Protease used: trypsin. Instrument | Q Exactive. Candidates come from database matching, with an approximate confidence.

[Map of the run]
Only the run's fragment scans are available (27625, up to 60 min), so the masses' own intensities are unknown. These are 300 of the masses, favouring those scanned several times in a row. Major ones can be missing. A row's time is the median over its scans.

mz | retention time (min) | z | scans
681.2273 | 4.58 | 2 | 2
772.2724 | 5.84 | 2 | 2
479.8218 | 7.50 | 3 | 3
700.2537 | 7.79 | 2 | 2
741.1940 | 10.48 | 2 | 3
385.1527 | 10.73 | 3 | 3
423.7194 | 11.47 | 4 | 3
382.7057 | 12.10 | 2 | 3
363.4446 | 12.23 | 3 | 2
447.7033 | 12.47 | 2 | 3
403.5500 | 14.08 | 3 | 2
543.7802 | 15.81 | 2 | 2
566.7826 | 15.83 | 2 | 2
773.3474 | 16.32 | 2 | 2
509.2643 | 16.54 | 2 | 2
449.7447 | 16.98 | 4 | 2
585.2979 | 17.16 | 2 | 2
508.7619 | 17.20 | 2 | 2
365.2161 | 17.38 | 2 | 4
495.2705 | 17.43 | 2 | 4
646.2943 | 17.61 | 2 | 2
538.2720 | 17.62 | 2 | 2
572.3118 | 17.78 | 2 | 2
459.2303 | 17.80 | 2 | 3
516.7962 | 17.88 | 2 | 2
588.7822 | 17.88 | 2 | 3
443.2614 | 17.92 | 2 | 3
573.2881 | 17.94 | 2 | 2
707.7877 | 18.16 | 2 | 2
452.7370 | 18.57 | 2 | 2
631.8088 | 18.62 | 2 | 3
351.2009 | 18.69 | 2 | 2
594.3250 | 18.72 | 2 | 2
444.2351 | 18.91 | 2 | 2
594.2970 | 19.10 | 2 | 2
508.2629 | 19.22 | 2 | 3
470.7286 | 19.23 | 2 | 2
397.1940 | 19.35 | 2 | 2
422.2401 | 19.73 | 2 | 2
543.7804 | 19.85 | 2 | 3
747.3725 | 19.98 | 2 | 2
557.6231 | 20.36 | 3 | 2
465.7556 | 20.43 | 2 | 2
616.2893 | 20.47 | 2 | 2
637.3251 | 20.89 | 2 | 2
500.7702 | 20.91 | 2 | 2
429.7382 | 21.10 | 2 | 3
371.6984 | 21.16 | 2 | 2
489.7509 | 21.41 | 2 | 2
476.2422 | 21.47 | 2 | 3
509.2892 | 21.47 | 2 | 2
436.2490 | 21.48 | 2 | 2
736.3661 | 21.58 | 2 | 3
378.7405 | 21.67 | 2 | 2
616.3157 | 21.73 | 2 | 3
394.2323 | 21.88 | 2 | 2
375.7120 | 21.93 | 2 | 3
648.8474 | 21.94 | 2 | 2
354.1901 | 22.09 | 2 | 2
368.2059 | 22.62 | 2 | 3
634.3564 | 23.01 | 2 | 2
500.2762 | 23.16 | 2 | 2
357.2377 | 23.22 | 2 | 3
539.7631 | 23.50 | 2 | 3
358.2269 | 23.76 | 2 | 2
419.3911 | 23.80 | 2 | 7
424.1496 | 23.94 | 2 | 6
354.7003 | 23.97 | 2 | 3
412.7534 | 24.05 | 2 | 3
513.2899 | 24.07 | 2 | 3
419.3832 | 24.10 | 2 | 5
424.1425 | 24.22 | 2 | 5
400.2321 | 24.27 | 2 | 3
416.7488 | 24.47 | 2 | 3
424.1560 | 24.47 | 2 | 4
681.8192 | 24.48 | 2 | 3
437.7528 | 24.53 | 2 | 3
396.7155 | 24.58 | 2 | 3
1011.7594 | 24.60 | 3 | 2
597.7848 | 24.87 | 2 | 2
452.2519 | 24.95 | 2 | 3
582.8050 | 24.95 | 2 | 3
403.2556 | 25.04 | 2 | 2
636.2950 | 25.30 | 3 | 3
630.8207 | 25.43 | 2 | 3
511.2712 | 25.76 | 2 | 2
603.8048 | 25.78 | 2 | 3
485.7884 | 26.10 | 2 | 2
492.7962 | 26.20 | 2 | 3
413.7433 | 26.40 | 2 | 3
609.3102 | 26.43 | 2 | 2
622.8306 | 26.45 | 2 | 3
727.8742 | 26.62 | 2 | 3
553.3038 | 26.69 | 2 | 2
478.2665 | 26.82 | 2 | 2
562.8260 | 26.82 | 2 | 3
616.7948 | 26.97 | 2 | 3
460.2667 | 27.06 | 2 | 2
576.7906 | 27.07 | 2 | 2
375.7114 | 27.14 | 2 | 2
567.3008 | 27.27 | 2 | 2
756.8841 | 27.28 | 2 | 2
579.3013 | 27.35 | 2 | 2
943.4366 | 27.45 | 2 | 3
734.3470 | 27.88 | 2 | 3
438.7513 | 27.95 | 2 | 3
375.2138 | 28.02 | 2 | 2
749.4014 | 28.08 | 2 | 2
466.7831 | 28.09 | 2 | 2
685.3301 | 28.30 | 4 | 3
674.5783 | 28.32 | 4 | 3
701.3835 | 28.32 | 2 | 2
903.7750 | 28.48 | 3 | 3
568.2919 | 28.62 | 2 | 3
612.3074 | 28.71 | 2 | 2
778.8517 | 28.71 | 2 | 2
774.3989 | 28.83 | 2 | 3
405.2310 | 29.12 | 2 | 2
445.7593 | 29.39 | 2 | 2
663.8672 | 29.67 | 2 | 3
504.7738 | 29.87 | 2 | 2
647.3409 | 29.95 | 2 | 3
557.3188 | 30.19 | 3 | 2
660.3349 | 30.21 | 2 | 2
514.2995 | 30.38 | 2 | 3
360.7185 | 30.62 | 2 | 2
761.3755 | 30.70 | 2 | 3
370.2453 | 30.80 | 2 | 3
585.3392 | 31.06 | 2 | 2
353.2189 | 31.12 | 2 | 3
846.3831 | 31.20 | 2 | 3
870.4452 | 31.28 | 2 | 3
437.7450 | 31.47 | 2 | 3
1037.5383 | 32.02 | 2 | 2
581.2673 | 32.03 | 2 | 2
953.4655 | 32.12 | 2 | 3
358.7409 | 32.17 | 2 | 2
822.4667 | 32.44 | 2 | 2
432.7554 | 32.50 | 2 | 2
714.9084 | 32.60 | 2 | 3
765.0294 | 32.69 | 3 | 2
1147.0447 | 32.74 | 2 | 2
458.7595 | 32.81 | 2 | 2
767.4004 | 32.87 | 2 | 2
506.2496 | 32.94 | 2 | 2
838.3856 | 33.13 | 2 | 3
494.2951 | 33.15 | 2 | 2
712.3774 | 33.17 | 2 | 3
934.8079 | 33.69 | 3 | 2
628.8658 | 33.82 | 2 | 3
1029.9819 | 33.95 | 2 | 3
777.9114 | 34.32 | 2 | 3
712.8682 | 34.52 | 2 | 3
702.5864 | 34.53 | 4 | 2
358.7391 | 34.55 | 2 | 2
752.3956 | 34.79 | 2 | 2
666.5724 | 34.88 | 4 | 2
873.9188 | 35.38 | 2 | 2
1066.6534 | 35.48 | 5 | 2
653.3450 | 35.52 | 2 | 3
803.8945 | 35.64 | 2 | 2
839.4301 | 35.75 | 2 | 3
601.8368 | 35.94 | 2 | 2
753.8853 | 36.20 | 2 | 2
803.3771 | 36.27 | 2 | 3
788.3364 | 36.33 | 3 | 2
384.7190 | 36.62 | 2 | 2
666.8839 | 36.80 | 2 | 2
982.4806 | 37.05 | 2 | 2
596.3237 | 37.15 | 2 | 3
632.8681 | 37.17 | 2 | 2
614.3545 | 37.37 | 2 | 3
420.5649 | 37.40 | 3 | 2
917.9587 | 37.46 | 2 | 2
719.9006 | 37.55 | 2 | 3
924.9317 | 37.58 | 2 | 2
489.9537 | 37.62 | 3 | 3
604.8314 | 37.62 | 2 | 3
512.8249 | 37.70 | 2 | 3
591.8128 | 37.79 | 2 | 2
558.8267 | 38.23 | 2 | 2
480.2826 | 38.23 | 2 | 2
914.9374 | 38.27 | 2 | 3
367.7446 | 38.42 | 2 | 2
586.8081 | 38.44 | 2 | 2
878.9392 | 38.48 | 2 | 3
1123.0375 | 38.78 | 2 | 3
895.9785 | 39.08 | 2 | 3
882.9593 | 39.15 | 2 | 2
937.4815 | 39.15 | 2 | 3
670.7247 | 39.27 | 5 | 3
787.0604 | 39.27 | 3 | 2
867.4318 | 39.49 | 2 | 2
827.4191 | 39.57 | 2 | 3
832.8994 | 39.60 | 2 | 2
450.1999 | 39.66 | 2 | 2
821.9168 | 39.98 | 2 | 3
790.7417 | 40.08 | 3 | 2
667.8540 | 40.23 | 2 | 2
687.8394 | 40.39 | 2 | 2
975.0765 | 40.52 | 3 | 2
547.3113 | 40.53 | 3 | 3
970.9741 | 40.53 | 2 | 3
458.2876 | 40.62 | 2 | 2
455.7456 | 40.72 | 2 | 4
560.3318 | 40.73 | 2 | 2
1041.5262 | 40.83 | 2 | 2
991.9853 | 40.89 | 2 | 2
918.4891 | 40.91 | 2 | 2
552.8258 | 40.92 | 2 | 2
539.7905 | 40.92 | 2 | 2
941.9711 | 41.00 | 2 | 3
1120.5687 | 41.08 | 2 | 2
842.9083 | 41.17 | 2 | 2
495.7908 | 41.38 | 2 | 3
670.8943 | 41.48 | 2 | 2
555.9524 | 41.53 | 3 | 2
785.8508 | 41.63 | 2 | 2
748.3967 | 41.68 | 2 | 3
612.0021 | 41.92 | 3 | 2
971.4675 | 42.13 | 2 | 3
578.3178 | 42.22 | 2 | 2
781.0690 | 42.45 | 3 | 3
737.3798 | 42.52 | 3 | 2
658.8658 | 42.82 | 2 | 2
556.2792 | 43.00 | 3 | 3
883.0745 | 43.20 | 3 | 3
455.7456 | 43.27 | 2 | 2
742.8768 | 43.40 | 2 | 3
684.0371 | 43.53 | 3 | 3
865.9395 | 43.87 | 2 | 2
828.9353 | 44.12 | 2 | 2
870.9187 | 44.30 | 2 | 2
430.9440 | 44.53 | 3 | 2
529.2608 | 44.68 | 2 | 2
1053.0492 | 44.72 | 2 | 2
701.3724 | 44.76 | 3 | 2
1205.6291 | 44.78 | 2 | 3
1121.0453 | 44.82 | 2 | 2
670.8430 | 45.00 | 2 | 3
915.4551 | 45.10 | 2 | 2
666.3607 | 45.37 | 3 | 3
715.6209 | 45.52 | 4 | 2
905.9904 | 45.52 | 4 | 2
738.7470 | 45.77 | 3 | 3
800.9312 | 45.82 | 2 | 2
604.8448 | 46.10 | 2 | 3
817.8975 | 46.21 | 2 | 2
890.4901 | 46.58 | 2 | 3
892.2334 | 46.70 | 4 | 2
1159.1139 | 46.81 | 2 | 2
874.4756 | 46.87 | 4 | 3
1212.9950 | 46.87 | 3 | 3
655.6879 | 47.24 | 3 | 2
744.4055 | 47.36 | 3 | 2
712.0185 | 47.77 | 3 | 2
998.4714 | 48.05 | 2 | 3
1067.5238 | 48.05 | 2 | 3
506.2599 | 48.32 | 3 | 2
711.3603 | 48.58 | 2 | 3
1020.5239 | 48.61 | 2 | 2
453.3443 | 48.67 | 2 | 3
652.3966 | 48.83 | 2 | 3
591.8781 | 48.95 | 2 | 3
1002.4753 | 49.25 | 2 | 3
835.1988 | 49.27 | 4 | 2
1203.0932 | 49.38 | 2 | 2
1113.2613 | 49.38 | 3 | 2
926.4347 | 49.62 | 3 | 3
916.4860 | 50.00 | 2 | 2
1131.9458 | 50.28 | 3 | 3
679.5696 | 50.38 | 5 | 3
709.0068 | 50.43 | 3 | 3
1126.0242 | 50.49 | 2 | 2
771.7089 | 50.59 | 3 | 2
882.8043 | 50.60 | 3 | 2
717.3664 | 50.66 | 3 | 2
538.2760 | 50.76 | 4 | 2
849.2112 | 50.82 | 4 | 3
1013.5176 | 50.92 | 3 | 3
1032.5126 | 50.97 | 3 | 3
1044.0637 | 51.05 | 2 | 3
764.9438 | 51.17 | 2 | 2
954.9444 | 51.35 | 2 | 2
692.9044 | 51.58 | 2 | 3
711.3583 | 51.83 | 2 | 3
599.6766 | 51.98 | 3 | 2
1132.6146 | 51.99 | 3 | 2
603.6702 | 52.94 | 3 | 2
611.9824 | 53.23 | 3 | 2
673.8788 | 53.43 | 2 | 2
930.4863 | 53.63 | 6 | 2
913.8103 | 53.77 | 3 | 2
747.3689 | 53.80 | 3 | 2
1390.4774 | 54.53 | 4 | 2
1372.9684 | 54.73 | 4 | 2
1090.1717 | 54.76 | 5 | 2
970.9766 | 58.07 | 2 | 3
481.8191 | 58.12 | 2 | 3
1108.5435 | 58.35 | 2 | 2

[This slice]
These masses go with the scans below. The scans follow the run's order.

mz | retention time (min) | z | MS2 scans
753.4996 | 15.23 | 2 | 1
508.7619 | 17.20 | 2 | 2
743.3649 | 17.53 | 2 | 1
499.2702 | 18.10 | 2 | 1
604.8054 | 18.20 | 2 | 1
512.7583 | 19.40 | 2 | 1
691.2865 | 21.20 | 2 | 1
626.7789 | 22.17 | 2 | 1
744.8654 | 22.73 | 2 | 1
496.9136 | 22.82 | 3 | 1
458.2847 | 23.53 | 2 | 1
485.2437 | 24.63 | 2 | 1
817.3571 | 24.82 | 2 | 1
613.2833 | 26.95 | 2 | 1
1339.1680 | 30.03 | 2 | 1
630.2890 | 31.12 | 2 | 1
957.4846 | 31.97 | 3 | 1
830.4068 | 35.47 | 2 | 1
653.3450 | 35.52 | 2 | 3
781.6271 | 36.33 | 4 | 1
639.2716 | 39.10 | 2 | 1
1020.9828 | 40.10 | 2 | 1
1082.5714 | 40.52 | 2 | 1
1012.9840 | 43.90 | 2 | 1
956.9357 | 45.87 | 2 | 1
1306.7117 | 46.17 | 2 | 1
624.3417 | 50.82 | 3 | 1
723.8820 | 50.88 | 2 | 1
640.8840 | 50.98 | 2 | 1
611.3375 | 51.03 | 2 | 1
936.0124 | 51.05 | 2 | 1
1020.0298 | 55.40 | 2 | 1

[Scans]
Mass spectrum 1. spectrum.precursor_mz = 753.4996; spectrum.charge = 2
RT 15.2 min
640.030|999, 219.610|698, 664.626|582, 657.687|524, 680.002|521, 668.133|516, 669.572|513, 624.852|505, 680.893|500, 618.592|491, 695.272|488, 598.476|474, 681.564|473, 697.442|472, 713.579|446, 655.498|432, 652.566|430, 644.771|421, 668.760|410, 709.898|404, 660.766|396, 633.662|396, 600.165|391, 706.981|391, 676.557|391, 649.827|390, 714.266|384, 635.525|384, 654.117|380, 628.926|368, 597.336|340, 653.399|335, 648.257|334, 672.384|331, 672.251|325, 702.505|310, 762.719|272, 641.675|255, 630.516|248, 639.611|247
Ions assigned: none made
Proposed peptides: unidentified

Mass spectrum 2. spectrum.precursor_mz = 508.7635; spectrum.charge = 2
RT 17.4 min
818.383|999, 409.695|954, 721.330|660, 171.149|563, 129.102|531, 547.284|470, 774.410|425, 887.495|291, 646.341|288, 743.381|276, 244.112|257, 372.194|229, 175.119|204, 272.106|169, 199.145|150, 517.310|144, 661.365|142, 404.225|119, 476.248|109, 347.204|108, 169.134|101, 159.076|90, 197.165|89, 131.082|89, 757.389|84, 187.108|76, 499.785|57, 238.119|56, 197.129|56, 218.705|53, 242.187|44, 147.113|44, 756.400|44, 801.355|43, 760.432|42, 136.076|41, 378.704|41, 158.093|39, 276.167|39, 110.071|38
Ions assigned:
* 175.119 = y1 +R
* 276.167 = y2 +T
* 347.204 = y3 +A
* 476.248 = y4 +E
* 547.284 = y5 +A
* 721.330 = y6 +C[+71.0371]
* 818.383 = y7 +P
* 409.695 = y7²⁺
* 199.145 = b2 +VV
* 158.093 = y1-NH3
* 801.355 = y7-NH3
* 171.149 = a2
* 169.134 = int(VP-CO)
* 197.129 = int(VP)
* 244.112 = int(PC[+71.0371]-CO)
* 272.106 = int(PC[+71.0371])
Proposed peptides:
  VVPC[+71.0371]AEATR (99%)
Another precursor seems to contribute: KLQELGATR, 2+, precursor 508.30. Ions: b2 242.187, y4 404.225, y5 517.310, y7 774.410, y8 887.495

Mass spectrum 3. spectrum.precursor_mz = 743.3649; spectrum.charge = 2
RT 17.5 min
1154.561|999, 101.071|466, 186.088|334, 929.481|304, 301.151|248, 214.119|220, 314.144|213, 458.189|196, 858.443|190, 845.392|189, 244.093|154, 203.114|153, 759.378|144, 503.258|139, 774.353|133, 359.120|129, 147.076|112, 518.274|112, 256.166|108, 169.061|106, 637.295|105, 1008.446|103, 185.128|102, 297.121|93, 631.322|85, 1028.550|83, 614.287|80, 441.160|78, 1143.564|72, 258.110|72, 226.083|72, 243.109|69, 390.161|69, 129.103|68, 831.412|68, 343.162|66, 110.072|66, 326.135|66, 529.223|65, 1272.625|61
Ions assigned:
* 503.258 = y5
* 631.322 = y6 +Q
* 759.378 = y7 +Q
* 858.443 = y8 +V
* 929.481 = y9 +A
* 1028.550 = y10 +V
* 1272.625 = y12 +ED
* 214.119 = b2 +VN
* 343.162 = b3 +E
* 458.189 = b4 +D
* 129.103 = y1-H2O
* 614.287 = y6-NH3
* 326.135 = b3-NH3
* 441.160 = b4-NH3
* 186.088 = int(QG)
* 226.083 = int(NE-H2O)
* 244.093 = int(NE)
* 314.144 = int(QQG)
* 359.120 = int(NED)
* 101.071 = imm(Q)
Proposed peptides:
  VNEDVAVQQGNNAK (90%)

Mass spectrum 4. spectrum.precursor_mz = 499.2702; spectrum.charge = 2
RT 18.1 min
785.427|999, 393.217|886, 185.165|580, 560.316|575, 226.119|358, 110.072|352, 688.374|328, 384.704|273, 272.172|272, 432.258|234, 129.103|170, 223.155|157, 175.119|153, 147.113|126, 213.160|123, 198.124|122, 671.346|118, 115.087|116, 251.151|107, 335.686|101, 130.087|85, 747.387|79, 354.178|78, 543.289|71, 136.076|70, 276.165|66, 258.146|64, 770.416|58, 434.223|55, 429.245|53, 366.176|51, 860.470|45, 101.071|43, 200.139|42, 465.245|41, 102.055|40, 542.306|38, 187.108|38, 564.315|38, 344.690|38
Ions assigned:
* 175.119 = y1 +R
* 276.165 = y2 +T
* 747.387 = y5 +REW
* 860.470 = y6 +I
* 251.151 = b2 +HI
* 223.155 = a2
* 102.055 = imm(E)
* 110.072 = imm(H)
Proposed peptides:
  HIREWTR (65%)
  none of these (35%)

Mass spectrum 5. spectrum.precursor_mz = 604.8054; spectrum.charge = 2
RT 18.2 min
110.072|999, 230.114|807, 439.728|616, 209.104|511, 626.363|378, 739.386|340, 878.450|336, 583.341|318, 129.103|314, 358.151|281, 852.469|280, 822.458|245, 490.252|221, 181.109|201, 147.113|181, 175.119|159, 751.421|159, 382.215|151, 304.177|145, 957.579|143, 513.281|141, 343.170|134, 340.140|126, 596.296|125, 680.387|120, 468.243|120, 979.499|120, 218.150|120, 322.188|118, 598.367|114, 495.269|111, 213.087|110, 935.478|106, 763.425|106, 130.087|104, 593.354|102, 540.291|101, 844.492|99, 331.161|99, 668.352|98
Ions assigned:
* 230.114 = y2 +PN
* 331.161 = y3 +T
* 343.170 = b3 +RAD
* 513.281 = b5 +AV
* 626.363 = b6 +L
* 763.425 = b7 +H
* 382.215 = b7²⁺
* 878.450 = b8 +D
* 439.728 = b8²⁺
* 979.499 = b9 +T
* 490.252 = b9²⁺
* 213.087 = y2-NH3
* 495.269 = b5-H2O
* 598.367 = a6
* 596.296 = p-NH3²⁺
* 110.072 = imm(H)
Proposed peptides:
  RADAVLHDTPN (99%)

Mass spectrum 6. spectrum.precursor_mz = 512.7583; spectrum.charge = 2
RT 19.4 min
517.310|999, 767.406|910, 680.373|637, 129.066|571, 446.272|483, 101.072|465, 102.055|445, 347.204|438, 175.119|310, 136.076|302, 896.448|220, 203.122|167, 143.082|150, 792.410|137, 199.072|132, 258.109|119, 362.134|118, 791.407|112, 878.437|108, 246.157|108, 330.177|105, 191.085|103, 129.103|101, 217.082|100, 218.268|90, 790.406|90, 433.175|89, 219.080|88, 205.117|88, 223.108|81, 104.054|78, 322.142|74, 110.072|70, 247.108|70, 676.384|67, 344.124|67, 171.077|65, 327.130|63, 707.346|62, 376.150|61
Ions assigned:
* 175.119 = y1 +R
* 246.157 = y2 +A
* 347.204 = y3 +T
* 446.272 = y4 +V
* 517.310 = y5 +A
* 680.373 = y6 +Y
* 767.406 = y7 +S
* 896.448 = y8 +E
* 129.066 = b2 +GA
* 258.109 = b3 +E
* 330.177 = y3-NH3
* 878.437 = y8-H2O
* 327.130 = b4-H2O
* 101.072 = a2
* 199.072 = int(ES-H2O)
* 217.082 = int(ES)
* 322.142 = int(SYA)
* 102.055 = imm(E)
* 136.076 = imm(Y)
Proposed peptides:
  GAESYAVTAR (99%)

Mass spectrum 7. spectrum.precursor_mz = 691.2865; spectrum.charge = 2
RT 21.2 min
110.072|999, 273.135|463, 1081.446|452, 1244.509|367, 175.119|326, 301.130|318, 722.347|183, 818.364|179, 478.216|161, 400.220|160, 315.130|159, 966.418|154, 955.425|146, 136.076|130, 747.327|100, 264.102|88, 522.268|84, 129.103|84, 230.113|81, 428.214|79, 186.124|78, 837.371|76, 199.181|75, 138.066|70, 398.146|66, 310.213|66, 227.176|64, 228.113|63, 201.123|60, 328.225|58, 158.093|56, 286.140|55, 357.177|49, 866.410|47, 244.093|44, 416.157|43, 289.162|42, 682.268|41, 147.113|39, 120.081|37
Ions assigned:
* 175.119 = y1 +R
* 522.268 = y4 +FAE
* 722.347 = y6 +AE
* 837.371 = y7 +D
* 966.418 = y8 +E
* 1081.446 = y9 +D
* 1244.509 = y10 +Y
* 301.130 = b2 +HY
* 416.157 = b3 +D
* 158.093 = y1-NH3
* 398.146 = b3-H2O
* 273.135 = a2
* 110.072 = imm(H)
* 120.081 = imm(F)
* 136.076 = imm(Y)
Proposed peptides:
  HYDEDAEFAER (99%)

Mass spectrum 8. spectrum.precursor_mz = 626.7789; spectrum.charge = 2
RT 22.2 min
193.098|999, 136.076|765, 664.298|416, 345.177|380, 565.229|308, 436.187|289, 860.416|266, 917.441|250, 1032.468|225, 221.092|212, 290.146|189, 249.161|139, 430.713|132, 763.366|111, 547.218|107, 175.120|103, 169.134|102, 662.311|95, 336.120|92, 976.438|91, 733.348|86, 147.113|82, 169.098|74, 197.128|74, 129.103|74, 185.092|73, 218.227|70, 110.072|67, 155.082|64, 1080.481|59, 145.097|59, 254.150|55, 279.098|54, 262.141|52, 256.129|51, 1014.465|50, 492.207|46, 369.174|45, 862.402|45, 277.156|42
Ions assigned:
* 147.113 = y1 +K
* 262.141 = y2 +D
* 436.187 = y3 +C[+71.0371]
* 565.229 = y4 +E
* 664.298 = y5 +V
* 763.366 = y6 +V
* 860.416 = y7 +P
* 430.713 = y7²⁺
* 917.441 = y8 +G
* 1032.468 = y9 +D
* 221.092 = b2 +GY
* 336.120 = b3 +D
* 129.103 = y1-H2O
* 547.218 = y4-H2O
* 1014.465 = y9-H2O
* 193.098 = a2
* 155.082 = int(GP)
* 169.134 = int(PV-CO)
* 197.128 = int(PV)
* 254.150 = int(GPV)
* 279.098 = int(YD)
* 136.076 = imm(Y)
Proposed peptides:
  GYDGPVVEC[+71.0371]DK (99%)

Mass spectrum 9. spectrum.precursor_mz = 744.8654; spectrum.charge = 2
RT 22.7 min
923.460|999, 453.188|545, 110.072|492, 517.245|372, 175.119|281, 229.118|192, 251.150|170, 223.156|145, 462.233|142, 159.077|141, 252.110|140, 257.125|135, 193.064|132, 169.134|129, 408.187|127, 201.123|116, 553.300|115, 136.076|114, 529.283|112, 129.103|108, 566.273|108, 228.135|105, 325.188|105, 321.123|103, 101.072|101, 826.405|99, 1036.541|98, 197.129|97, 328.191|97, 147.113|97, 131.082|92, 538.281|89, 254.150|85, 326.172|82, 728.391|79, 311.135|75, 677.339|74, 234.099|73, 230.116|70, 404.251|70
Ions assigned:
* 175.119 = y1 +R
* 826.405 = y7
* 923.460 = y8 +P
* 462.233 = y8²⁺
* 1036.541 = y9 +L
* 453.188 = b3 +WEH
* 566.273 = b4 +L
* 538.281 = a4
* 223.156 = int(HL-CO)
* 251.150 = int(HL)
* 101.072 = imm(Q)
* 110.072 = imm(H)
Proposed peptides:
  WEHLPPAEQPER (90%)

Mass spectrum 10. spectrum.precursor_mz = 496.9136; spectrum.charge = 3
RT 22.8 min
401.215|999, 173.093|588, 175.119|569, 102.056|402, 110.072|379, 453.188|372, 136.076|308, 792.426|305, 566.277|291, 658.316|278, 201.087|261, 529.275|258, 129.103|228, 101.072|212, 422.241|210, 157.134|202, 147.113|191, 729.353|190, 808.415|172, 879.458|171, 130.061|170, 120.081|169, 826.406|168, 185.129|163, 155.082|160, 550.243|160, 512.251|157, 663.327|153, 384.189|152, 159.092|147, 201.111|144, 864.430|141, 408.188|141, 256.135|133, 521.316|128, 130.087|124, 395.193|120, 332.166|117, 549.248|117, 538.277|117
The same neutral mass as scan 9, at another charge and at about the same time. Recurring here: that scan's b3, b4, y1 and y7.
Ions assigned:
* 175.119 = y1 +R
* 401.215 = y3 +PE
* 201.111 = y3²⁺
* 529.275 = y4 +Q
* 658.316 = y5 +E
* 729.353 = y6 +A
* 826.406 = y7 +P
* 453.188 = b3 +WEH
* 566.277 = b4 +L
* 663.327 = b5 +P
* 332.166 = b5²⁺
* 384.189 = y3-NH3
* 512.251 = y4-NH3
* 256.135 = y4-H2O²⁺
* 538.277 = a4
* 173.093 = int(AE-CO)
* 201.087 = int(AE)
* 395.193 = int(PPAE)
* 101.072 = imm(Q)
* 102.056 = imm(E)
* 110.072 = imm(H)
* 159.092 = imm(W)
Proposed peptides:
  WEHLPPAEQPER (99%)

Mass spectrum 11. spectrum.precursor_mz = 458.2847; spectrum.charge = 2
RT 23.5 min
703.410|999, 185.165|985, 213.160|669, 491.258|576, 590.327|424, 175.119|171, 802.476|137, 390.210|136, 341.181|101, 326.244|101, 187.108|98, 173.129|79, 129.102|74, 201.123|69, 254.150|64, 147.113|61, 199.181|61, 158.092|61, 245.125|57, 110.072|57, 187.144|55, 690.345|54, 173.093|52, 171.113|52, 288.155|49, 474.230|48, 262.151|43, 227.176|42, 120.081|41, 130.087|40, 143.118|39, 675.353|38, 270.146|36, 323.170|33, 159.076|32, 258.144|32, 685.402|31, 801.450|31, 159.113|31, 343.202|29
Ions assigned:
* 175.119 = y1 +R
* 262.151 = y2 +S
* 390.210 = y4 +GA
* 491.258 = y5 +T
* 590.327 = y6 +V
* 703.410 = y7 +L
* 802.476 = y8 +V
* 213.160 = b2 +IV
* 326.244 = b3 +L
* 158.092 = y1-NH3
* 245.125 = y2-NH3
* 474.230 = y5-NH3
* 685.402 = y7-H2O
* 343.202 = y7-H2O²⁺
* 185.165 = a2
* 159.076 = int(TG)
* 173.129 = int(VT-CO)
* 201.123 = int(VT)
* 258.144 = int(VTG)
Proposed peptides:
  IVLVTGASR (99%)

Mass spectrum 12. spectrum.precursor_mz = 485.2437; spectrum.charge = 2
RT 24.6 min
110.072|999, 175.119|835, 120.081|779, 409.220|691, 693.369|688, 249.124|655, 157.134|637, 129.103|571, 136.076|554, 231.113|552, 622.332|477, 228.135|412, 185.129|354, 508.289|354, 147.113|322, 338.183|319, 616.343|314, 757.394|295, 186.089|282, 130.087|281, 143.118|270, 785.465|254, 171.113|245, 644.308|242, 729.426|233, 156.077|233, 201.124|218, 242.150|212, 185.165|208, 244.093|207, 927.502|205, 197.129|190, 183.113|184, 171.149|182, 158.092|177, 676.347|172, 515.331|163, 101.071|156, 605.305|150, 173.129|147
Ions assigned:
* 175.119 = y1 +R
* 338.183 = y2 +Y
* 409.220 = y3 +A
* 508.289 = y4 +V
* 622.332 = y5 +N
* 693.369 = y6 +A
* 158.092 = y1-NH3
* 605.305 = y5-NH3
* 676.347 = y6-NH3
* 249.124 = a2
* 143.118 = int(VA-CO)
* 171.113 = int(VA)
* 186.089 = int(AN)
* 120.081 = imm(F)
* 136.076 = imm(Y)
Proposed peptides:
  EFANVAYR (99%)

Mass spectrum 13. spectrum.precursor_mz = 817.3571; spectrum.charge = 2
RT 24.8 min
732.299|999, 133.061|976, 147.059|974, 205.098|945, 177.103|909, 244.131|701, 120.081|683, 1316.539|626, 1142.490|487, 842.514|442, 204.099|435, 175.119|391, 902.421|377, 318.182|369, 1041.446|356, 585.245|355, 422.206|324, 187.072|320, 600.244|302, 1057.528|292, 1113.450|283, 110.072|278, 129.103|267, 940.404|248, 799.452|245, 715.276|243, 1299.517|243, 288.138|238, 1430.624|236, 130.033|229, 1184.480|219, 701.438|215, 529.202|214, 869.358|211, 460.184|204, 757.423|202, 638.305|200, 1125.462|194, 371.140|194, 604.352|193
Ions assigned:
* 133.061 = y1 +N
* 204.099 = y2 +A
* 732.299 = y7
* 869.358 = y8 +H
* 940.404 = y9 +A
* 1041.446 = y10 +T
* 1142.490 = y11 +T
* 1316.539 = y12 +C[+71.0371]
* 205.098 = b2 +GF
* 318.182 = b3 +I
* 902.421 = b8
* 1430.624 = b13
* 187.072 = y2-NH3
* 715.276 = y7-NH3
* 1125.462 = y11-NH3
* 1299.517 = y12-NH3
* 177.103 = a2
* 288.138 = int(IC[+71.0371])
* 600.244 = int(PAGC[+71.0371]EA)
* 110.072 = imm(H)
* 120.081 = imm(F)
Proposed peptides:
  GFIC[+71.0371]TTAHPAGC[+71.0371]EAN (99%)

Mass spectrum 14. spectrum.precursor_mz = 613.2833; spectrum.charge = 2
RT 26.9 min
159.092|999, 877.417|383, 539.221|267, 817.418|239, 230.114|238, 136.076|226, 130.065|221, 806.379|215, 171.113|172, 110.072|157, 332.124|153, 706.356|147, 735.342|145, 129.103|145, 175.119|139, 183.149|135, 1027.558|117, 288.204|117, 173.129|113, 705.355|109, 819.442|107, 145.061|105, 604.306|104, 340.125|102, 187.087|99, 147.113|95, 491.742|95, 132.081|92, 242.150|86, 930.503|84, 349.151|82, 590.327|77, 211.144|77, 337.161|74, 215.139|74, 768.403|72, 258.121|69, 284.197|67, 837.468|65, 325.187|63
Ions assigned:
* 349.151 = y3 +WGS
* 337.161 = b3 +AQH
* 539.221 = b5 +SD
* 735.342 = b7 +PV
* 806.379 = b8 +A
* 877.417 = b9 +A
* 145.061 = y2-H2O
* 242.150 = int(VAA)
* 340.125 = int(HSD)
* 110.072 = imm(H)
* 159.092 = imm(W)
Proposed peptides:
  AQHSDPVAAWGS (85%)
  none of these (15%)

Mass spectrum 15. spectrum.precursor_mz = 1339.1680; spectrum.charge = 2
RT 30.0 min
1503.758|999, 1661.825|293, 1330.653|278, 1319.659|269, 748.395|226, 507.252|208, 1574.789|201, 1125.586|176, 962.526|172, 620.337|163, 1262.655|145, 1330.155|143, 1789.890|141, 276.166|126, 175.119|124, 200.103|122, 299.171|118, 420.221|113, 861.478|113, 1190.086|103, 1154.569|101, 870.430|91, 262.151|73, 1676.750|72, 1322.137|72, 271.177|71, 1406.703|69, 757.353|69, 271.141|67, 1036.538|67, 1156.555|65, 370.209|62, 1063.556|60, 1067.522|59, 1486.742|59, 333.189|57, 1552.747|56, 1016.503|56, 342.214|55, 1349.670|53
Ions assigned:
* 175.119 = y1 +R
* 262.151 = y2 +S
* 333.189 = y3 +A
* 420.221 = y4 +S
* 507.252 = y5 +S
* 620.337 = y6 +L
* 748.395 = y7 +Q
* 861.478 = y8 +L
* 962.526 = y9 +T
* 1125.586 = y10 +Y
* 1262.655 = y11 +H
* 1349.670 = y12 +S
* 1406.703 = y13 +G
* 1503.758 = y14 +P
* 1574.789 = y15 +A
* 1661.825 = y16 +S
* 1789.890 = y17 +Q
* 1067.522 = y21²⁺
* 1154.569 = y23²⁺ +SS
* 1190.086 = y24²⁺ +A
* 200.103 = b3 +AGA
* 299.171 = b4 +V
* 370.209 = b5 +A
* 1016.503 = b12
* 1552.747 = b18
* 1486.742 = y14-NH3
* 757.353 = b10-H2O
* 870.430 = b11-H2O
* 1156.555 = b14-H2O
* 271.177 = a4
* 342.214 = a5
* 1330.155 = p-H2O²⁺
* 1330.653 = p-NH3²⁺
Proposed peptides:
  AGAVASSGSSLQSAPGSHYTLQLSSASR (99%)

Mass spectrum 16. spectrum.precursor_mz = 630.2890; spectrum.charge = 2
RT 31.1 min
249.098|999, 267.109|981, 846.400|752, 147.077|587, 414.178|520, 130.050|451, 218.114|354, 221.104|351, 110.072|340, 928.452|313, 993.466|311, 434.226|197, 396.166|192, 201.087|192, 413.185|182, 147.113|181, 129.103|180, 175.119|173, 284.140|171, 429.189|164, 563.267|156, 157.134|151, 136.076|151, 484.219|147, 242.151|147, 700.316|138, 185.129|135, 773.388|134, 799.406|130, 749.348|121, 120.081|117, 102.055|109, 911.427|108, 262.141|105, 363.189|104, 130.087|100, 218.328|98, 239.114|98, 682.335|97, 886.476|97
Ions assigned:
* 147.113 = y1 +K
* 262.141 = y2 +D
* 363.189 = y3 +T
* 434.226 = y4 +A
* 563.267 = y5 +E
* 749.348 = y6 +W
* 846.400 = y7 +P
* 993.466 = y8 +F
* 267.109 = b2 +EH
* 414.178 = b3 +F
* 129.103 = y1-H2O
* 130.087 = y1-NH3
* 249.098 = b2-H2O
* 396.166 = b3-H2O
* 102.055 = a1
* 239.114 = a2
* 201.087 = int(EA)
* 284.140 = int(PW)
* 413.185 = int(PWE)
* 484.219 = int(PWEA)
* 110.072 = imm(H)
* 120.081 = imm(F)
Proposed peptides:
  EHFPWEATDK (99%)

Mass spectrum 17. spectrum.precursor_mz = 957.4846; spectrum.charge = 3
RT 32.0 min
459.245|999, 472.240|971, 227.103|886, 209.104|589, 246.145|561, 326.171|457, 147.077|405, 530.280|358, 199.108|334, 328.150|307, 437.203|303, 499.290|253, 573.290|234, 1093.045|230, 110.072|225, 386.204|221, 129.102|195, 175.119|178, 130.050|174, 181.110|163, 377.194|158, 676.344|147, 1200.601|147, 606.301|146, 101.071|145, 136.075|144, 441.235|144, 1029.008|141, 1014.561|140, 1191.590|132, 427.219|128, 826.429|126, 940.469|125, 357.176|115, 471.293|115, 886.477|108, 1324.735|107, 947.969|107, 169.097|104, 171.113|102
Ions assigned:
* 147.077 = y1 +Q
* 246.145 = y2 +V
* 472.240 = y4 +PE
* 573.290 = y5 +T
* 209.104 = b2 +HA
* 377.194 = b4 +PA
* 676.344 = b7 +PTT
* 886.477 = b9 +PL
* 1014.561 = b10 +K
* 1324.735 = b13 +PVN
* 826.429 = b16²⁺ +PDD
* 1029.008 = b20²⁺
* 1093.045 = b21²⁺ +Q
* 130.050 = y1-NH3
* 357.176 = y3-H2O
* 1191.590 = b23-NH3²⁺
* 181.110 = a2
* 169.097 = int(AP)
* 171.113 = int(PT-CO)
* 199.108 = int(PT)
* 227.103 = int(PE)
* 326.171 = int(PEV)
* 328.150 = int(TPE)
* 427.219 = int(TPEV)
* 441.235 = int(ITPE)
* 101.071 = imm(Q)
* 110.072 = imm(H)
* 136.075 = imm(Y)
Proposed peptides:
  HAPAPTTPLKPVNPDDYGGQQITPEVQ (99%)

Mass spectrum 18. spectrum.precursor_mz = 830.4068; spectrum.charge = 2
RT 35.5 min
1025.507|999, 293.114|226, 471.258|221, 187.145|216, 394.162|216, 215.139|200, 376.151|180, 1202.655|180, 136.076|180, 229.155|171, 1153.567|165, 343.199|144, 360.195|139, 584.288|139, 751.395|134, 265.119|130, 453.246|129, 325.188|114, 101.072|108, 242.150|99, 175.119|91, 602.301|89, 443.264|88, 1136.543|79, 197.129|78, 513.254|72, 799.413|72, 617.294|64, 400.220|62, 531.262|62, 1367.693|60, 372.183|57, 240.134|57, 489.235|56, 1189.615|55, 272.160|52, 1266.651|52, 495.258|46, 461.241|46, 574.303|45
Ions assigned:
* 175.119 = y1 +R
* 799.413 = y6
* 1025.507 = y8 +PE
* 513.254 = y8²⁺
* 1153.567 = y9 +Q
* 1266.651 = y10 +L
* 1367.693 = y11 +T
* 293.114 = b2 +YE
* 394.162 = b3 +T
* 1136.543 = y9-NH3
* 376.151 = b3-H2O
* 489.235 = b4-H2O
* 617.294 = b5-H2O
* 265.119 = a2
* 187.145 = int(TL-CO)
* 197.129 = int(TL-H2O)
* 215.139 = int(TL)
* 242.150 = int(LQ)
* 325.188 = int(TLQ-H2O)
* 343.199 = int(TLQ)
* 101.072 = imm(Q)
* 136.076 = imm(Y)
Proposed peptides:
  YETLQPEYNLYAR (99%)

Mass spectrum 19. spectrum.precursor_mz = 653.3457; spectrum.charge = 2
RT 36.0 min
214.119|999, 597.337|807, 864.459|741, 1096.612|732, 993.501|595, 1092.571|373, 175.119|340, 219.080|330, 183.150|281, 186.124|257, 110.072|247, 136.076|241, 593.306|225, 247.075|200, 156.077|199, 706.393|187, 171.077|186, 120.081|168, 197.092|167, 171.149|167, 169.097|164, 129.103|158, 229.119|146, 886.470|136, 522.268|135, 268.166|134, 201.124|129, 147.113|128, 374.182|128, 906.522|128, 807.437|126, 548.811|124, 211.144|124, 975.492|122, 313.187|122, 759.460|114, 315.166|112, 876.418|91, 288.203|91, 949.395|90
Ions assigned:
* 175.119 = y1 +R
* 522.268 = y4 +FAE
* 593.306 = y5 +A
* 706.393 = y6 +L
* 807.437 = y7 +T
* 864.459 = y8 +G
* 993.501 = y9 +E
* 1092.571 = y10 +V
* 214.119 = b2 +VN
* 313.187 = b3 +V
* 975.492 = y9-H2O
* 197.092 = b2-NH3
* 186.124 = a2
* 201.124 = int(VE-CO)
* 229.119 = int(VE)
* 120.081 = imm(F)
Proposed peptides:
  VNVEGTLAFAER (99%)

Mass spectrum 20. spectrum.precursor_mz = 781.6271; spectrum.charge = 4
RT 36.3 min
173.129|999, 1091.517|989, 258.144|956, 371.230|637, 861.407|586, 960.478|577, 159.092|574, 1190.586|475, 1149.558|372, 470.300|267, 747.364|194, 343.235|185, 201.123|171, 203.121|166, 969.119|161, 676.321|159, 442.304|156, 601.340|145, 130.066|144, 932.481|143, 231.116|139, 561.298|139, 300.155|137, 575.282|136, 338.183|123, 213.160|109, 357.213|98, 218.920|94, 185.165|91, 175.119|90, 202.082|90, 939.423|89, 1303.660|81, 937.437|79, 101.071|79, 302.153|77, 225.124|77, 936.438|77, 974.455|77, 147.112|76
Ions assigned: none made
Proposed peptides: not identified
A peptide near this m/z would explain some peaks: SGLLVMVNADNNSVK, 2+, precursor 780.91. Ions: y1 147.112, b3 258.144, b4 371.230, b5 470.300, y5 561.298, b6 601.340, y6 676.321, y7 747.364, y8 861.407, y9 960.478, y10 1091.517, y11 1190.586, y12 1303.660

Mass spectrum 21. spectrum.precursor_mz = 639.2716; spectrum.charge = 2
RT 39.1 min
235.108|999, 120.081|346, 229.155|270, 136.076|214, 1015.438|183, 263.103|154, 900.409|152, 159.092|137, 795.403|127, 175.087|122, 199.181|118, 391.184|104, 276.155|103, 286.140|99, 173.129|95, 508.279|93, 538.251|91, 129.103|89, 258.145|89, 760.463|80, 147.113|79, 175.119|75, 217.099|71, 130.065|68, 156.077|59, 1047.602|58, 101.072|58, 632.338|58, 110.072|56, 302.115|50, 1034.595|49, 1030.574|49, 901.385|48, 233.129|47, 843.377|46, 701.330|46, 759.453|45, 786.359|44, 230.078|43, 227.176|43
Ions assigned:
* 147.113 = y1 +K
* 276.155 = y2 +E
* 391.184 = y3 +D
* 538.251 = y4 +F
* 900.409 = y8
* 1015.438 = y9 +D
* 263.103 = b2 +DF
* 129.103 = y1-H2O
* 258.145 = y2-H2O
* 235.108 = a2
* 230.078 = int(DGG)
* 120.081 = imm(F)
Proposed peptides:
  DFDGGFTFDEK (99%)

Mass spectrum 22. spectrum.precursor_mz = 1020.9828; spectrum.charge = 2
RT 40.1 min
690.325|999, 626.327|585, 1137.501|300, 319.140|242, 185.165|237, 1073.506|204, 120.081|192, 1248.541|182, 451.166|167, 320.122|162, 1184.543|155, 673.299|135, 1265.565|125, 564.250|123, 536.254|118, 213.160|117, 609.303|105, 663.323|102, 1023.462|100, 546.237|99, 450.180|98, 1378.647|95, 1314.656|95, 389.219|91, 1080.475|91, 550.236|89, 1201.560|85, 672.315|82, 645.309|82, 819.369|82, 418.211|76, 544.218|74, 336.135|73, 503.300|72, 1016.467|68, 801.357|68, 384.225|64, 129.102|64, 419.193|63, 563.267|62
Ions assigned:
* 389.219 = y3 +NQK
* 536.254 = y4 +M[+15.9949]
* 690.325 = y6 +PG
* 819.369 = y7 +E
* 1023.462 = y9 +GF
* 1080.475 = y10 +G
* 1137.501 = y11 +G
* 1265.565 = y12 +Q
* 1378.647 = y13 +I
* 213.160 = b2 +VI
* 663.323 = b6
* 129.102 = y1-H2O
* 626.327 = y6-CH4SO
* 673.299 = y6-NH3
* 801.357 = y7-H2O
* 1073.506 = y11-CH4SO
* 1201.560 = y12-CH4SO
* 1248.541 = y12-NH3
* 1314.656 = y13-CH4SO
* 645.309 = b6-H2O
* 185.165 = a2
* 319.140 = int(GGGF)
* 320.122 = int(DGF)
* 451.166 = int(DGFM)
* 544.218 = int(PGM[+15.9949]NQ)
* 120.081 = imm(F)
Proposed peptides:
  VIDGFMIQGGGFEPGM[+15.9949]NQK (98%)

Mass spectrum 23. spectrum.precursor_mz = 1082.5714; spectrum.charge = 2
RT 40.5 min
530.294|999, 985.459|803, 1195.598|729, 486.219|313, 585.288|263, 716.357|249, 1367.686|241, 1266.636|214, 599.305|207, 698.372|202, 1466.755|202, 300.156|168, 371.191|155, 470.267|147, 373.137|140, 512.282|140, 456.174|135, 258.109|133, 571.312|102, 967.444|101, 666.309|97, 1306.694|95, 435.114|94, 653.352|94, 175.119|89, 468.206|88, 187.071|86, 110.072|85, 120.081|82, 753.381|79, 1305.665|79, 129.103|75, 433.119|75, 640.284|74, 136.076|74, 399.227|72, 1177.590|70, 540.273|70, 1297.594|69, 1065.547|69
Ions assigned:
* 530.294 = y6
* 716.357 = y8 +GE
* 985.459 = y11 +PGD
* 1195.598 = y13 +PL
* 1266.636 = y14 +A
* 1367.686 = y15 +T
* 1466.755 = y16 +V
* 300.156 = b3 +LDA
* 486.219 = b5 +GE
* 599.305 = b6 +L
* 698.372 = b7 +V
* 129.103 = y1-H2O
* 512.282 = y6-H2O
* 967.444 = y11-H2O
* 1177.590 = y13-H2O
* 468.206 = b5-H2O
* 571.312 = a6
* 187.071 = int(DA)
* 258.109 = int(AGE)
* 371.191 = int(AGEL)
* 373.137 = int(DAGE)
* 399.227 = int(GELV)
* 456.174 = int(PGDGE)
Proposed peptides:
  LDAGELVVTAPLPGDGEPGTAGK (90%)

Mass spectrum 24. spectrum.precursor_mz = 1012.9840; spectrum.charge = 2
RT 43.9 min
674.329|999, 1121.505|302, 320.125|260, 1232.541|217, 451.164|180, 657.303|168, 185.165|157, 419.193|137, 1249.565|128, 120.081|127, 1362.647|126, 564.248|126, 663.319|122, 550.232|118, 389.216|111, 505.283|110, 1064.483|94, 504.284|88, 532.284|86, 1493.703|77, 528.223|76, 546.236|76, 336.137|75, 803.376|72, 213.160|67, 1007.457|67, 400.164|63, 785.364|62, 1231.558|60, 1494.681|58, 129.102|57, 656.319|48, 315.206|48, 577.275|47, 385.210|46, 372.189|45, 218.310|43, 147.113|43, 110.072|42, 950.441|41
Against scan 22, the neutral mass is about 16.00 Da lighter. Shared peaks include scan 22's b2, b6 and y3. Shifted by that mass: scan 22's y6 to 674.329, y7 to 803.376, y9 to 1007.457, y10 to 1064.483, y11 to 1121.505.
Ions assigned:
* 147.113 = y1 +K
* 389.216 = y3 +NQ
* 577.275 = y5 +GM
* 674.329 = y6 +P
* 803.376 = y7 +E
* 950.441 = y8 +F
* 1007.457 = y9 +G
* 1064.483 = y10 +G
* 1121.505 = y11 +G
* 1249.565 = y12 +Q
* 1362.647 = y13 +I
* 213.160 = b2 +VI
* 385.210 = b4 +DG
* 663.319 = b6 +FM
* 129.102 = y1-H2O
* 372.189 = y3-NH3
* 657.303 = y6-NH3
* 785.364 = y7-H2O
* 1231.558 = y12-H2O
* 1232.541 = y12-NH3
* 185.165 = a2
* 320.125 = int(DGF)
* 336.137 = int(GFM)
* 400.164 = int(PGMN)
* 451.164 = int(DGFM)
* 528.223 = int(PGMNQ)
* 120.081 = imm(F)
Proposed peptides:
  VIDGFMIQGGGFEPGMNQK (99%)

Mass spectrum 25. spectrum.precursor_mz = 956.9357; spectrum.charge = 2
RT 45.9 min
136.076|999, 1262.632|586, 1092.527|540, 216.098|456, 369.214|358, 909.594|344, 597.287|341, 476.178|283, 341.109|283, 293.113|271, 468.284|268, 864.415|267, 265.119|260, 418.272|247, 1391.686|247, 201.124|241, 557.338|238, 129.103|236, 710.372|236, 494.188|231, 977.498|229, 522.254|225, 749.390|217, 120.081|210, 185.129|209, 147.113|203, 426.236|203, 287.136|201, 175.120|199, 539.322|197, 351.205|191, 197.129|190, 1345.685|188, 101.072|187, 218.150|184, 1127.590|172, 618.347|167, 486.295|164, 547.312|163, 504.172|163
Ions assigned:
* 147.113 = y1 +K
* 218.150 = y2 +A
* 418.272 = y4 +SL
* 547.312 = y5 +E
* 618.347 = y6 +A
* 749.390 = y7 +M
* 864.415 = y8 +D
* 977.498 = y9 +I
* 1092.527 = y10 +D
* 1262.632 = y12 +GI
* 1391.686 = y13 +E
* 129.103 = y1-H2O
* 201.124 = y2-NH3
* 341.109 = b4-H2O
* 504.172 = b5-H2O
* 185.129 = int(LA)
* 265.119 = int(YE-CO)
* 293.113 = int(YE)
* 136.076 = imm(Y)
Proposed peptides:
  EDGGYEGIDIDMAESLAK (90%)

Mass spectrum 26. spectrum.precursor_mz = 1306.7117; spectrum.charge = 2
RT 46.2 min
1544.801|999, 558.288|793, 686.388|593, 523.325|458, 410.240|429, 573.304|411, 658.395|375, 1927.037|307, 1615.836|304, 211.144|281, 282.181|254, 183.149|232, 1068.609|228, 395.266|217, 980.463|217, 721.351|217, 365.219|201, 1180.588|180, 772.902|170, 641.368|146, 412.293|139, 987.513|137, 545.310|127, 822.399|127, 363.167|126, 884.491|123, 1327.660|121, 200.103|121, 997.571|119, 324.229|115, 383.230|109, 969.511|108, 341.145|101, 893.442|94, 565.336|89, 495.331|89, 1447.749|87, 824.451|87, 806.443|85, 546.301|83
Ions assigned:
* 558.288 = y6
* 721.351 = y7 +Y
* 822.399 = y8 +T
* 893.442 = y9 +A
* 980.463 = y10 +S
* 1180.588 = y12 +SI
* 1447.749 = y15 +PAV
* 1544.801 = y16 +P
* 772.902 = y16²⁺
* 1615.836 = y17 +A
* 1927.037 = y20 +PTI
* 211.144 = b2 +LP
* 324.229 = b3 +I
* 395.266 = b4 +A
* 523.325 = b5 +Q
* 686.388 = b6 +Y
* 884.491 = b8 +PT
* 997.571 = b9 +I
* 1068.609 = b10 +A
* 183.149 = a2
* 495.331 = a5
* 658.395 = a6
* 200.103 = int(AQ)
* 282.181 = int(PIA)
* 341.145 = int(PGAD)
* 363.167 = int(AQY)
* 365.219 = int(PPAV)
* 383.230 = int(PTIA)
* 410.240 = int(PIAQ)
* 565.336 = int(PPAVSI)
* 573.304 = int(PIAQY)
Proposed peptides:
  LPIAQYPTIAPPAVSISATYPGADAK (99%)

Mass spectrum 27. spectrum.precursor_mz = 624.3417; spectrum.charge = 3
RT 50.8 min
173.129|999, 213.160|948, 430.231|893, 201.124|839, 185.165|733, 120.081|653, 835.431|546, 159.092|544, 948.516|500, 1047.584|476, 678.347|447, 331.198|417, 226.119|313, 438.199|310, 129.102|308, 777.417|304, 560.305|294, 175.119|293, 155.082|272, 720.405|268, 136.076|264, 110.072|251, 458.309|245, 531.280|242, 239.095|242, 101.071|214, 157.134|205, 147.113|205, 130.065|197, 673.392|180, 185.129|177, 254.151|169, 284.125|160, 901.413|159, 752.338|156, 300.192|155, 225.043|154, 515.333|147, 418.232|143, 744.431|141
Ions assigned:
* 147.113 = y1 +K
* 331.198 = y3 +PS
* 418.232 = y4 +S
* 560.305 = y6 +AA
* 673.392 = y7 +I
* 744.431 = y8 +A
* 901.413 = b8
* 129.102 = y1-H2O
* 254.151 = b3-H2O
* 110.072 = imm(H)
* 120.081 = imm(F)
Proposed peptides:
  ASLMFDHVILAIAASPSK (90%)

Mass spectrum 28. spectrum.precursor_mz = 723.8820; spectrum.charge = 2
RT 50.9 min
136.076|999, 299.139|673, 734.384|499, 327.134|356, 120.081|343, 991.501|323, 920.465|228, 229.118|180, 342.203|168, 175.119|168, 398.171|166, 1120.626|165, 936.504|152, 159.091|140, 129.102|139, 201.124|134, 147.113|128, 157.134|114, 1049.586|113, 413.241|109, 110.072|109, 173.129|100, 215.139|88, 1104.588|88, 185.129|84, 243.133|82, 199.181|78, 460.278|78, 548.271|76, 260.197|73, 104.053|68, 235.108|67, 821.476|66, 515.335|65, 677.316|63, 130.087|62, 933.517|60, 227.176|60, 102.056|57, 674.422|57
Ions assigned:
* 147.113 = y1 +K
* 260.197 = y2 +I
* 460.278 = y4 +AE
* 821.476 = y7 +FTL
* 936.504 = y8 +D
* 1049.586 = y9 +I
* 1120.626 = y10 +A
* 327.134 = b2 +YY
* 398.171 = b3 +A
* 129.102 = y1-H2O
* 130.087 = y1-NH3
* 299.139 = a2
* 157.134 = int(AI-CO)
* 185.129 = int(AI)
* 201.124 = int(ID-CO)
* 215.139 = int(TL)
* 229.118 = int(ID)
* 235.108 = int(YA)
* 243.133 = int(EI)
* 102.056 = imm(E)
* 120.081 = imm(F)
* 136.076 = imm(Y)
Proposed peptides:
  YYAIDFTLAEIK (99%)

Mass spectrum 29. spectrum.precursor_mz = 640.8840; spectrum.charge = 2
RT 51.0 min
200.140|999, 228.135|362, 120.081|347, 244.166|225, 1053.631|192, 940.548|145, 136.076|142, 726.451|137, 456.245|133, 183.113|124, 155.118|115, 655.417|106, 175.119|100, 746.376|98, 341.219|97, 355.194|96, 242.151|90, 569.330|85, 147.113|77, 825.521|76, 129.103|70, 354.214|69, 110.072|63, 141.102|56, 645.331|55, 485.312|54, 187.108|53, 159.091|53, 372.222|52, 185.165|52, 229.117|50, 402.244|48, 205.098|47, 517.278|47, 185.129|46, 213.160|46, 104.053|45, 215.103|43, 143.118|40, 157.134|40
Ions assigned:
* 147.113 = y1 +K
* 244.166 = y2 +P
* 372.222 = y3 +Q
* 485.312 = y4 +L
* 655.417 = y6 +GL
* 726.451 = y7 +A
* 825.521 = y8 +V
* 940.548 = y9 +D
* 1053.631 = y10 +L
* 228.135 = b2 +NI
* 341.219 = b3 +L
* 456.245 = b4 +D
* 129.103 = y1-H2O
* 354.214 = y3-H2O
* 355.194 = y3-NH3
* 200.140 = a2
* 187.108 = int(DV-CO)
* 215.103 = int(DV)
* 229.117 = int(LD)
* 242.151 = int(LQ)
Proposed peptides:
  NILDVAGLLQPK (99%)

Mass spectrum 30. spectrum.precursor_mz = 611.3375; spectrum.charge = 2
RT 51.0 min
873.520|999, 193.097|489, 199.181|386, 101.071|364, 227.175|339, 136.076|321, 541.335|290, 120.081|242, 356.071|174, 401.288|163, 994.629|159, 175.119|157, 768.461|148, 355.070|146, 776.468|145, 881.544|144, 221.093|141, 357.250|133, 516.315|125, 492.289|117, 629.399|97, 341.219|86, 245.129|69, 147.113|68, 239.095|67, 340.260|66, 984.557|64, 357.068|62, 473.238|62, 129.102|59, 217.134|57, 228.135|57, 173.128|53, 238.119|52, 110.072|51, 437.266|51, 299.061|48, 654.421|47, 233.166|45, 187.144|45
Ions assigned:
* 175.119 = y1 +R
* 401.288 = y3 +LL
* 516.315 = y4 +D
* 629.399 = y5 +I
* 776.468 = y6 +F
* 873.520 = y7 +P
* 437.266 = y7²⁺
* 221.093 = b2 +GY
* 984.557 = y8-NH3
* 492.289 = y8-H2O²⁺
* 193.097 = a2
* 217.134 = int(PF-CO)
* 245.129 = int(PF)
* 473.238 = int(PFID)
* 101.071 = imm(Q)
* 120.081 = imm(F)
* 136.076 = imm(Y)
Proposed peptides:
  GYQPFIDLLR (99%)
Another precursor seems to contribute: LLLLNIPSPIK, 2+, precursor 610.90. Ions: y1 147.113, b2 227.175, b3 340.260, y3 357.250, y5 541.335, y6 654.421, y7 768.461, y8 881.544, y9 994.629

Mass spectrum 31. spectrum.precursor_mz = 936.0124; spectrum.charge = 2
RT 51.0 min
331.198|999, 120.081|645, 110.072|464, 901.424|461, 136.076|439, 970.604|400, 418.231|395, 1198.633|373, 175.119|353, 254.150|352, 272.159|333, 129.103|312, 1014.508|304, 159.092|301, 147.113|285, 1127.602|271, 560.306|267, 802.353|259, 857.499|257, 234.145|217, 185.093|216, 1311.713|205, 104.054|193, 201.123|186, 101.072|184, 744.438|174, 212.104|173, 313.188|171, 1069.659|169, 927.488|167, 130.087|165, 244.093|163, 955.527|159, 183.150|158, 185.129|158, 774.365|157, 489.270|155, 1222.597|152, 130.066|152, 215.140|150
Same neutral mass as scan 27, in a different charge state and at about the same time. The peaks in common include scan 27's b8, y1, y3, y4 and y6.
Ions assigned:
* 147.113 = y1 +K
* 234.145 = y2 +S
* 331.198 = y3 +P
* 418.231 = y4 +S
* 489.270 = y5 +A
* 560.306 = y6 +A
* 857.499 = y9 +LAI
* 970.604 = y10 +I
* 1069.659 = y11 +V
* 272.159 = b3 +ASL
* 802.353 = b7
* 901.424 = b8 +V
* 1014.508 = b9 +I
* 1127.602 = b10 +L
* 1198.633 = b11 +A
* 1311.713 = b12 +I
* 129.103 = y1-H2O
* 130.087 = y1-NH3
* 313.188 = y3-H2O
* 254.150 = b3-H2O
* 774.365 = a7
* 927.488 = p-NH3²⁺
* 185.093 = int(SP)
* 185.129 = int(LA)
* 201.123 = int(SL)
* 104.054 = imm(M)
* 110.072 = imm(H)
* 120.081 = imm(F)
Proposed peptides:
  ASLMFDHVILAIAASPSK (99%)

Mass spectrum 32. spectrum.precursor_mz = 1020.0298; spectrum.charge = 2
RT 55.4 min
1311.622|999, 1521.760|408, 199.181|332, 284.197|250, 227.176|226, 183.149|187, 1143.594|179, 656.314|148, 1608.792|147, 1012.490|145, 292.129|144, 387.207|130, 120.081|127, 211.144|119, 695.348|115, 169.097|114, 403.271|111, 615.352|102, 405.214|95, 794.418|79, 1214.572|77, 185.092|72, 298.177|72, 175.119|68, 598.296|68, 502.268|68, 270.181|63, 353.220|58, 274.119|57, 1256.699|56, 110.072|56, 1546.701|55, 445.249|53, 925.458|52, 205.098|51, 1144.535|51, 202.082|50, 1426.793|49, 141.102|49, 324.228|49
Ions assigned:
* 175.119 = y1 +R
* 445.249 = y5
* 695.348 = y7 +SY
* 794.418 = y8 +V
* 925.458 = y9 +M
* 1012.490 = y10 +S
* 1214.572 = y12 +AM
* 1311.622 = y13 +P
* 656.314 = y13²⁺
* 1521.760 = y15 +PI
* 1608.792 = y16 +S
* 227.176 = b2 +II
* 284.197 = b3 +G
* 615.352 = b6 +FSP
* 199.181 = a2
* 141.102 = int(PA-CO)
* 169.097 = int(PA)
* 183.149 = int(PI-CO)
* 185.092 = int(SP)
* 205.098 = int(GF)
* 211.144 = int(PI)
* 274.119 = int(GFS-H2O)
* 292.129 = int(GFS)
* 298.177 = int(SPI)
* 405.214 = int(IGFS)
* 120.081 = imm(F)
Proposed peptides:
  IIGFSPIPAMSMVSYAAGAR (99%)

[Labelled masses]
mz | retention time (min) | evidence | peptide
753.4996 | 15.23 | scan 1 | unknown
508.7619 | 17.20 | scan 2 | VVPC[+71.0371]AEATR
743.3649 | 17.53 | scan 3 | VNEDVAVQQGNNAK
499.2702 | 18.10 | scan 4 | HIREWTR (uncertain)
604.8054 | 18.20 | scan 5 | RADAVLHDTPN
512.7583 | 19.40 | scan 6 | GAESYAVTAR
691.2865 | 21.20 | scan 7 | HYDEDAEFAER
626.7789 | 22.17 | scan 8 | GYDGPVVEC[+71.0371]DK
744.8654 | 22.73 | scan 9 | WEHLPPAEQPER
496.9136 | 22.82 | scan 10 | WEHLPPAEQPER
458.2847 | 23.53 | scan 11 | IVLVTGASR
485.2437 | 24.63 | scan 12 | EFANVAYR
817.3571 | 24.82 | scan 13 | GFIC[+71.0371]TTAHPAGC[+71.0371]EAN
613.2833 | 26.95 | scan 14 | AQHSDPVAAWGS
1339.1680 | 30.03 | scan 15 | AGAVASSGSSLQSAPGSHYTLQLSSASR
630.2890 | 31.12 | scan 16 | EHFPWEATDK
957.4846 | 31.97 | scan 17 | HAPAPTTPLKPVNPDDYGGQQITPEVQ
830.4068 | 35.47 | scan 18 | YETLQPEYNLYAR
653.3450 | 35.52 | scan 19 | VNVEGTLAFAER
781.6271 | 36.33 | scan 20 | unknown
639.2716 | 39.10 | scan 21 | DFDGGFTFDEK
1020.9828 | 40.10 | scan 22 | VIDGFMIQGGGFEPGM[+15.9949]NQK
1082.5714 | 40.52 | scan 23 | LDAGELVVTAPLPGDGEPGTAGK
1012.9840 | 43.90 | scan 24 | VIDGFMIQGGGFEPGMNQK
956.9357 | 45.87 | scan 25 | EDGGYEGIDIDMAESLAK
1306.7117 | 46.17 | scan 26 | LPIAQYPTIAPPAVSISATYPGADAK
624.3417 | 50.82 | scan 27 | ASLMFDHVILAIAASPSK
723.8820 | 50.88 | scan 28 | YYAIDFTLAEIK
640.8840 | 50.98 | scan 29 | NILDVAGLLQPK
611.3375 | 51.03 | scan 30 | GYQPFIDLLR
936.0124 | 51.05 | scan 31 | ASLMFDHVILAIAASPSK
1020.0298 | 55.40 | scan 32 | IIGFSPIPAMSMVSYAAGAR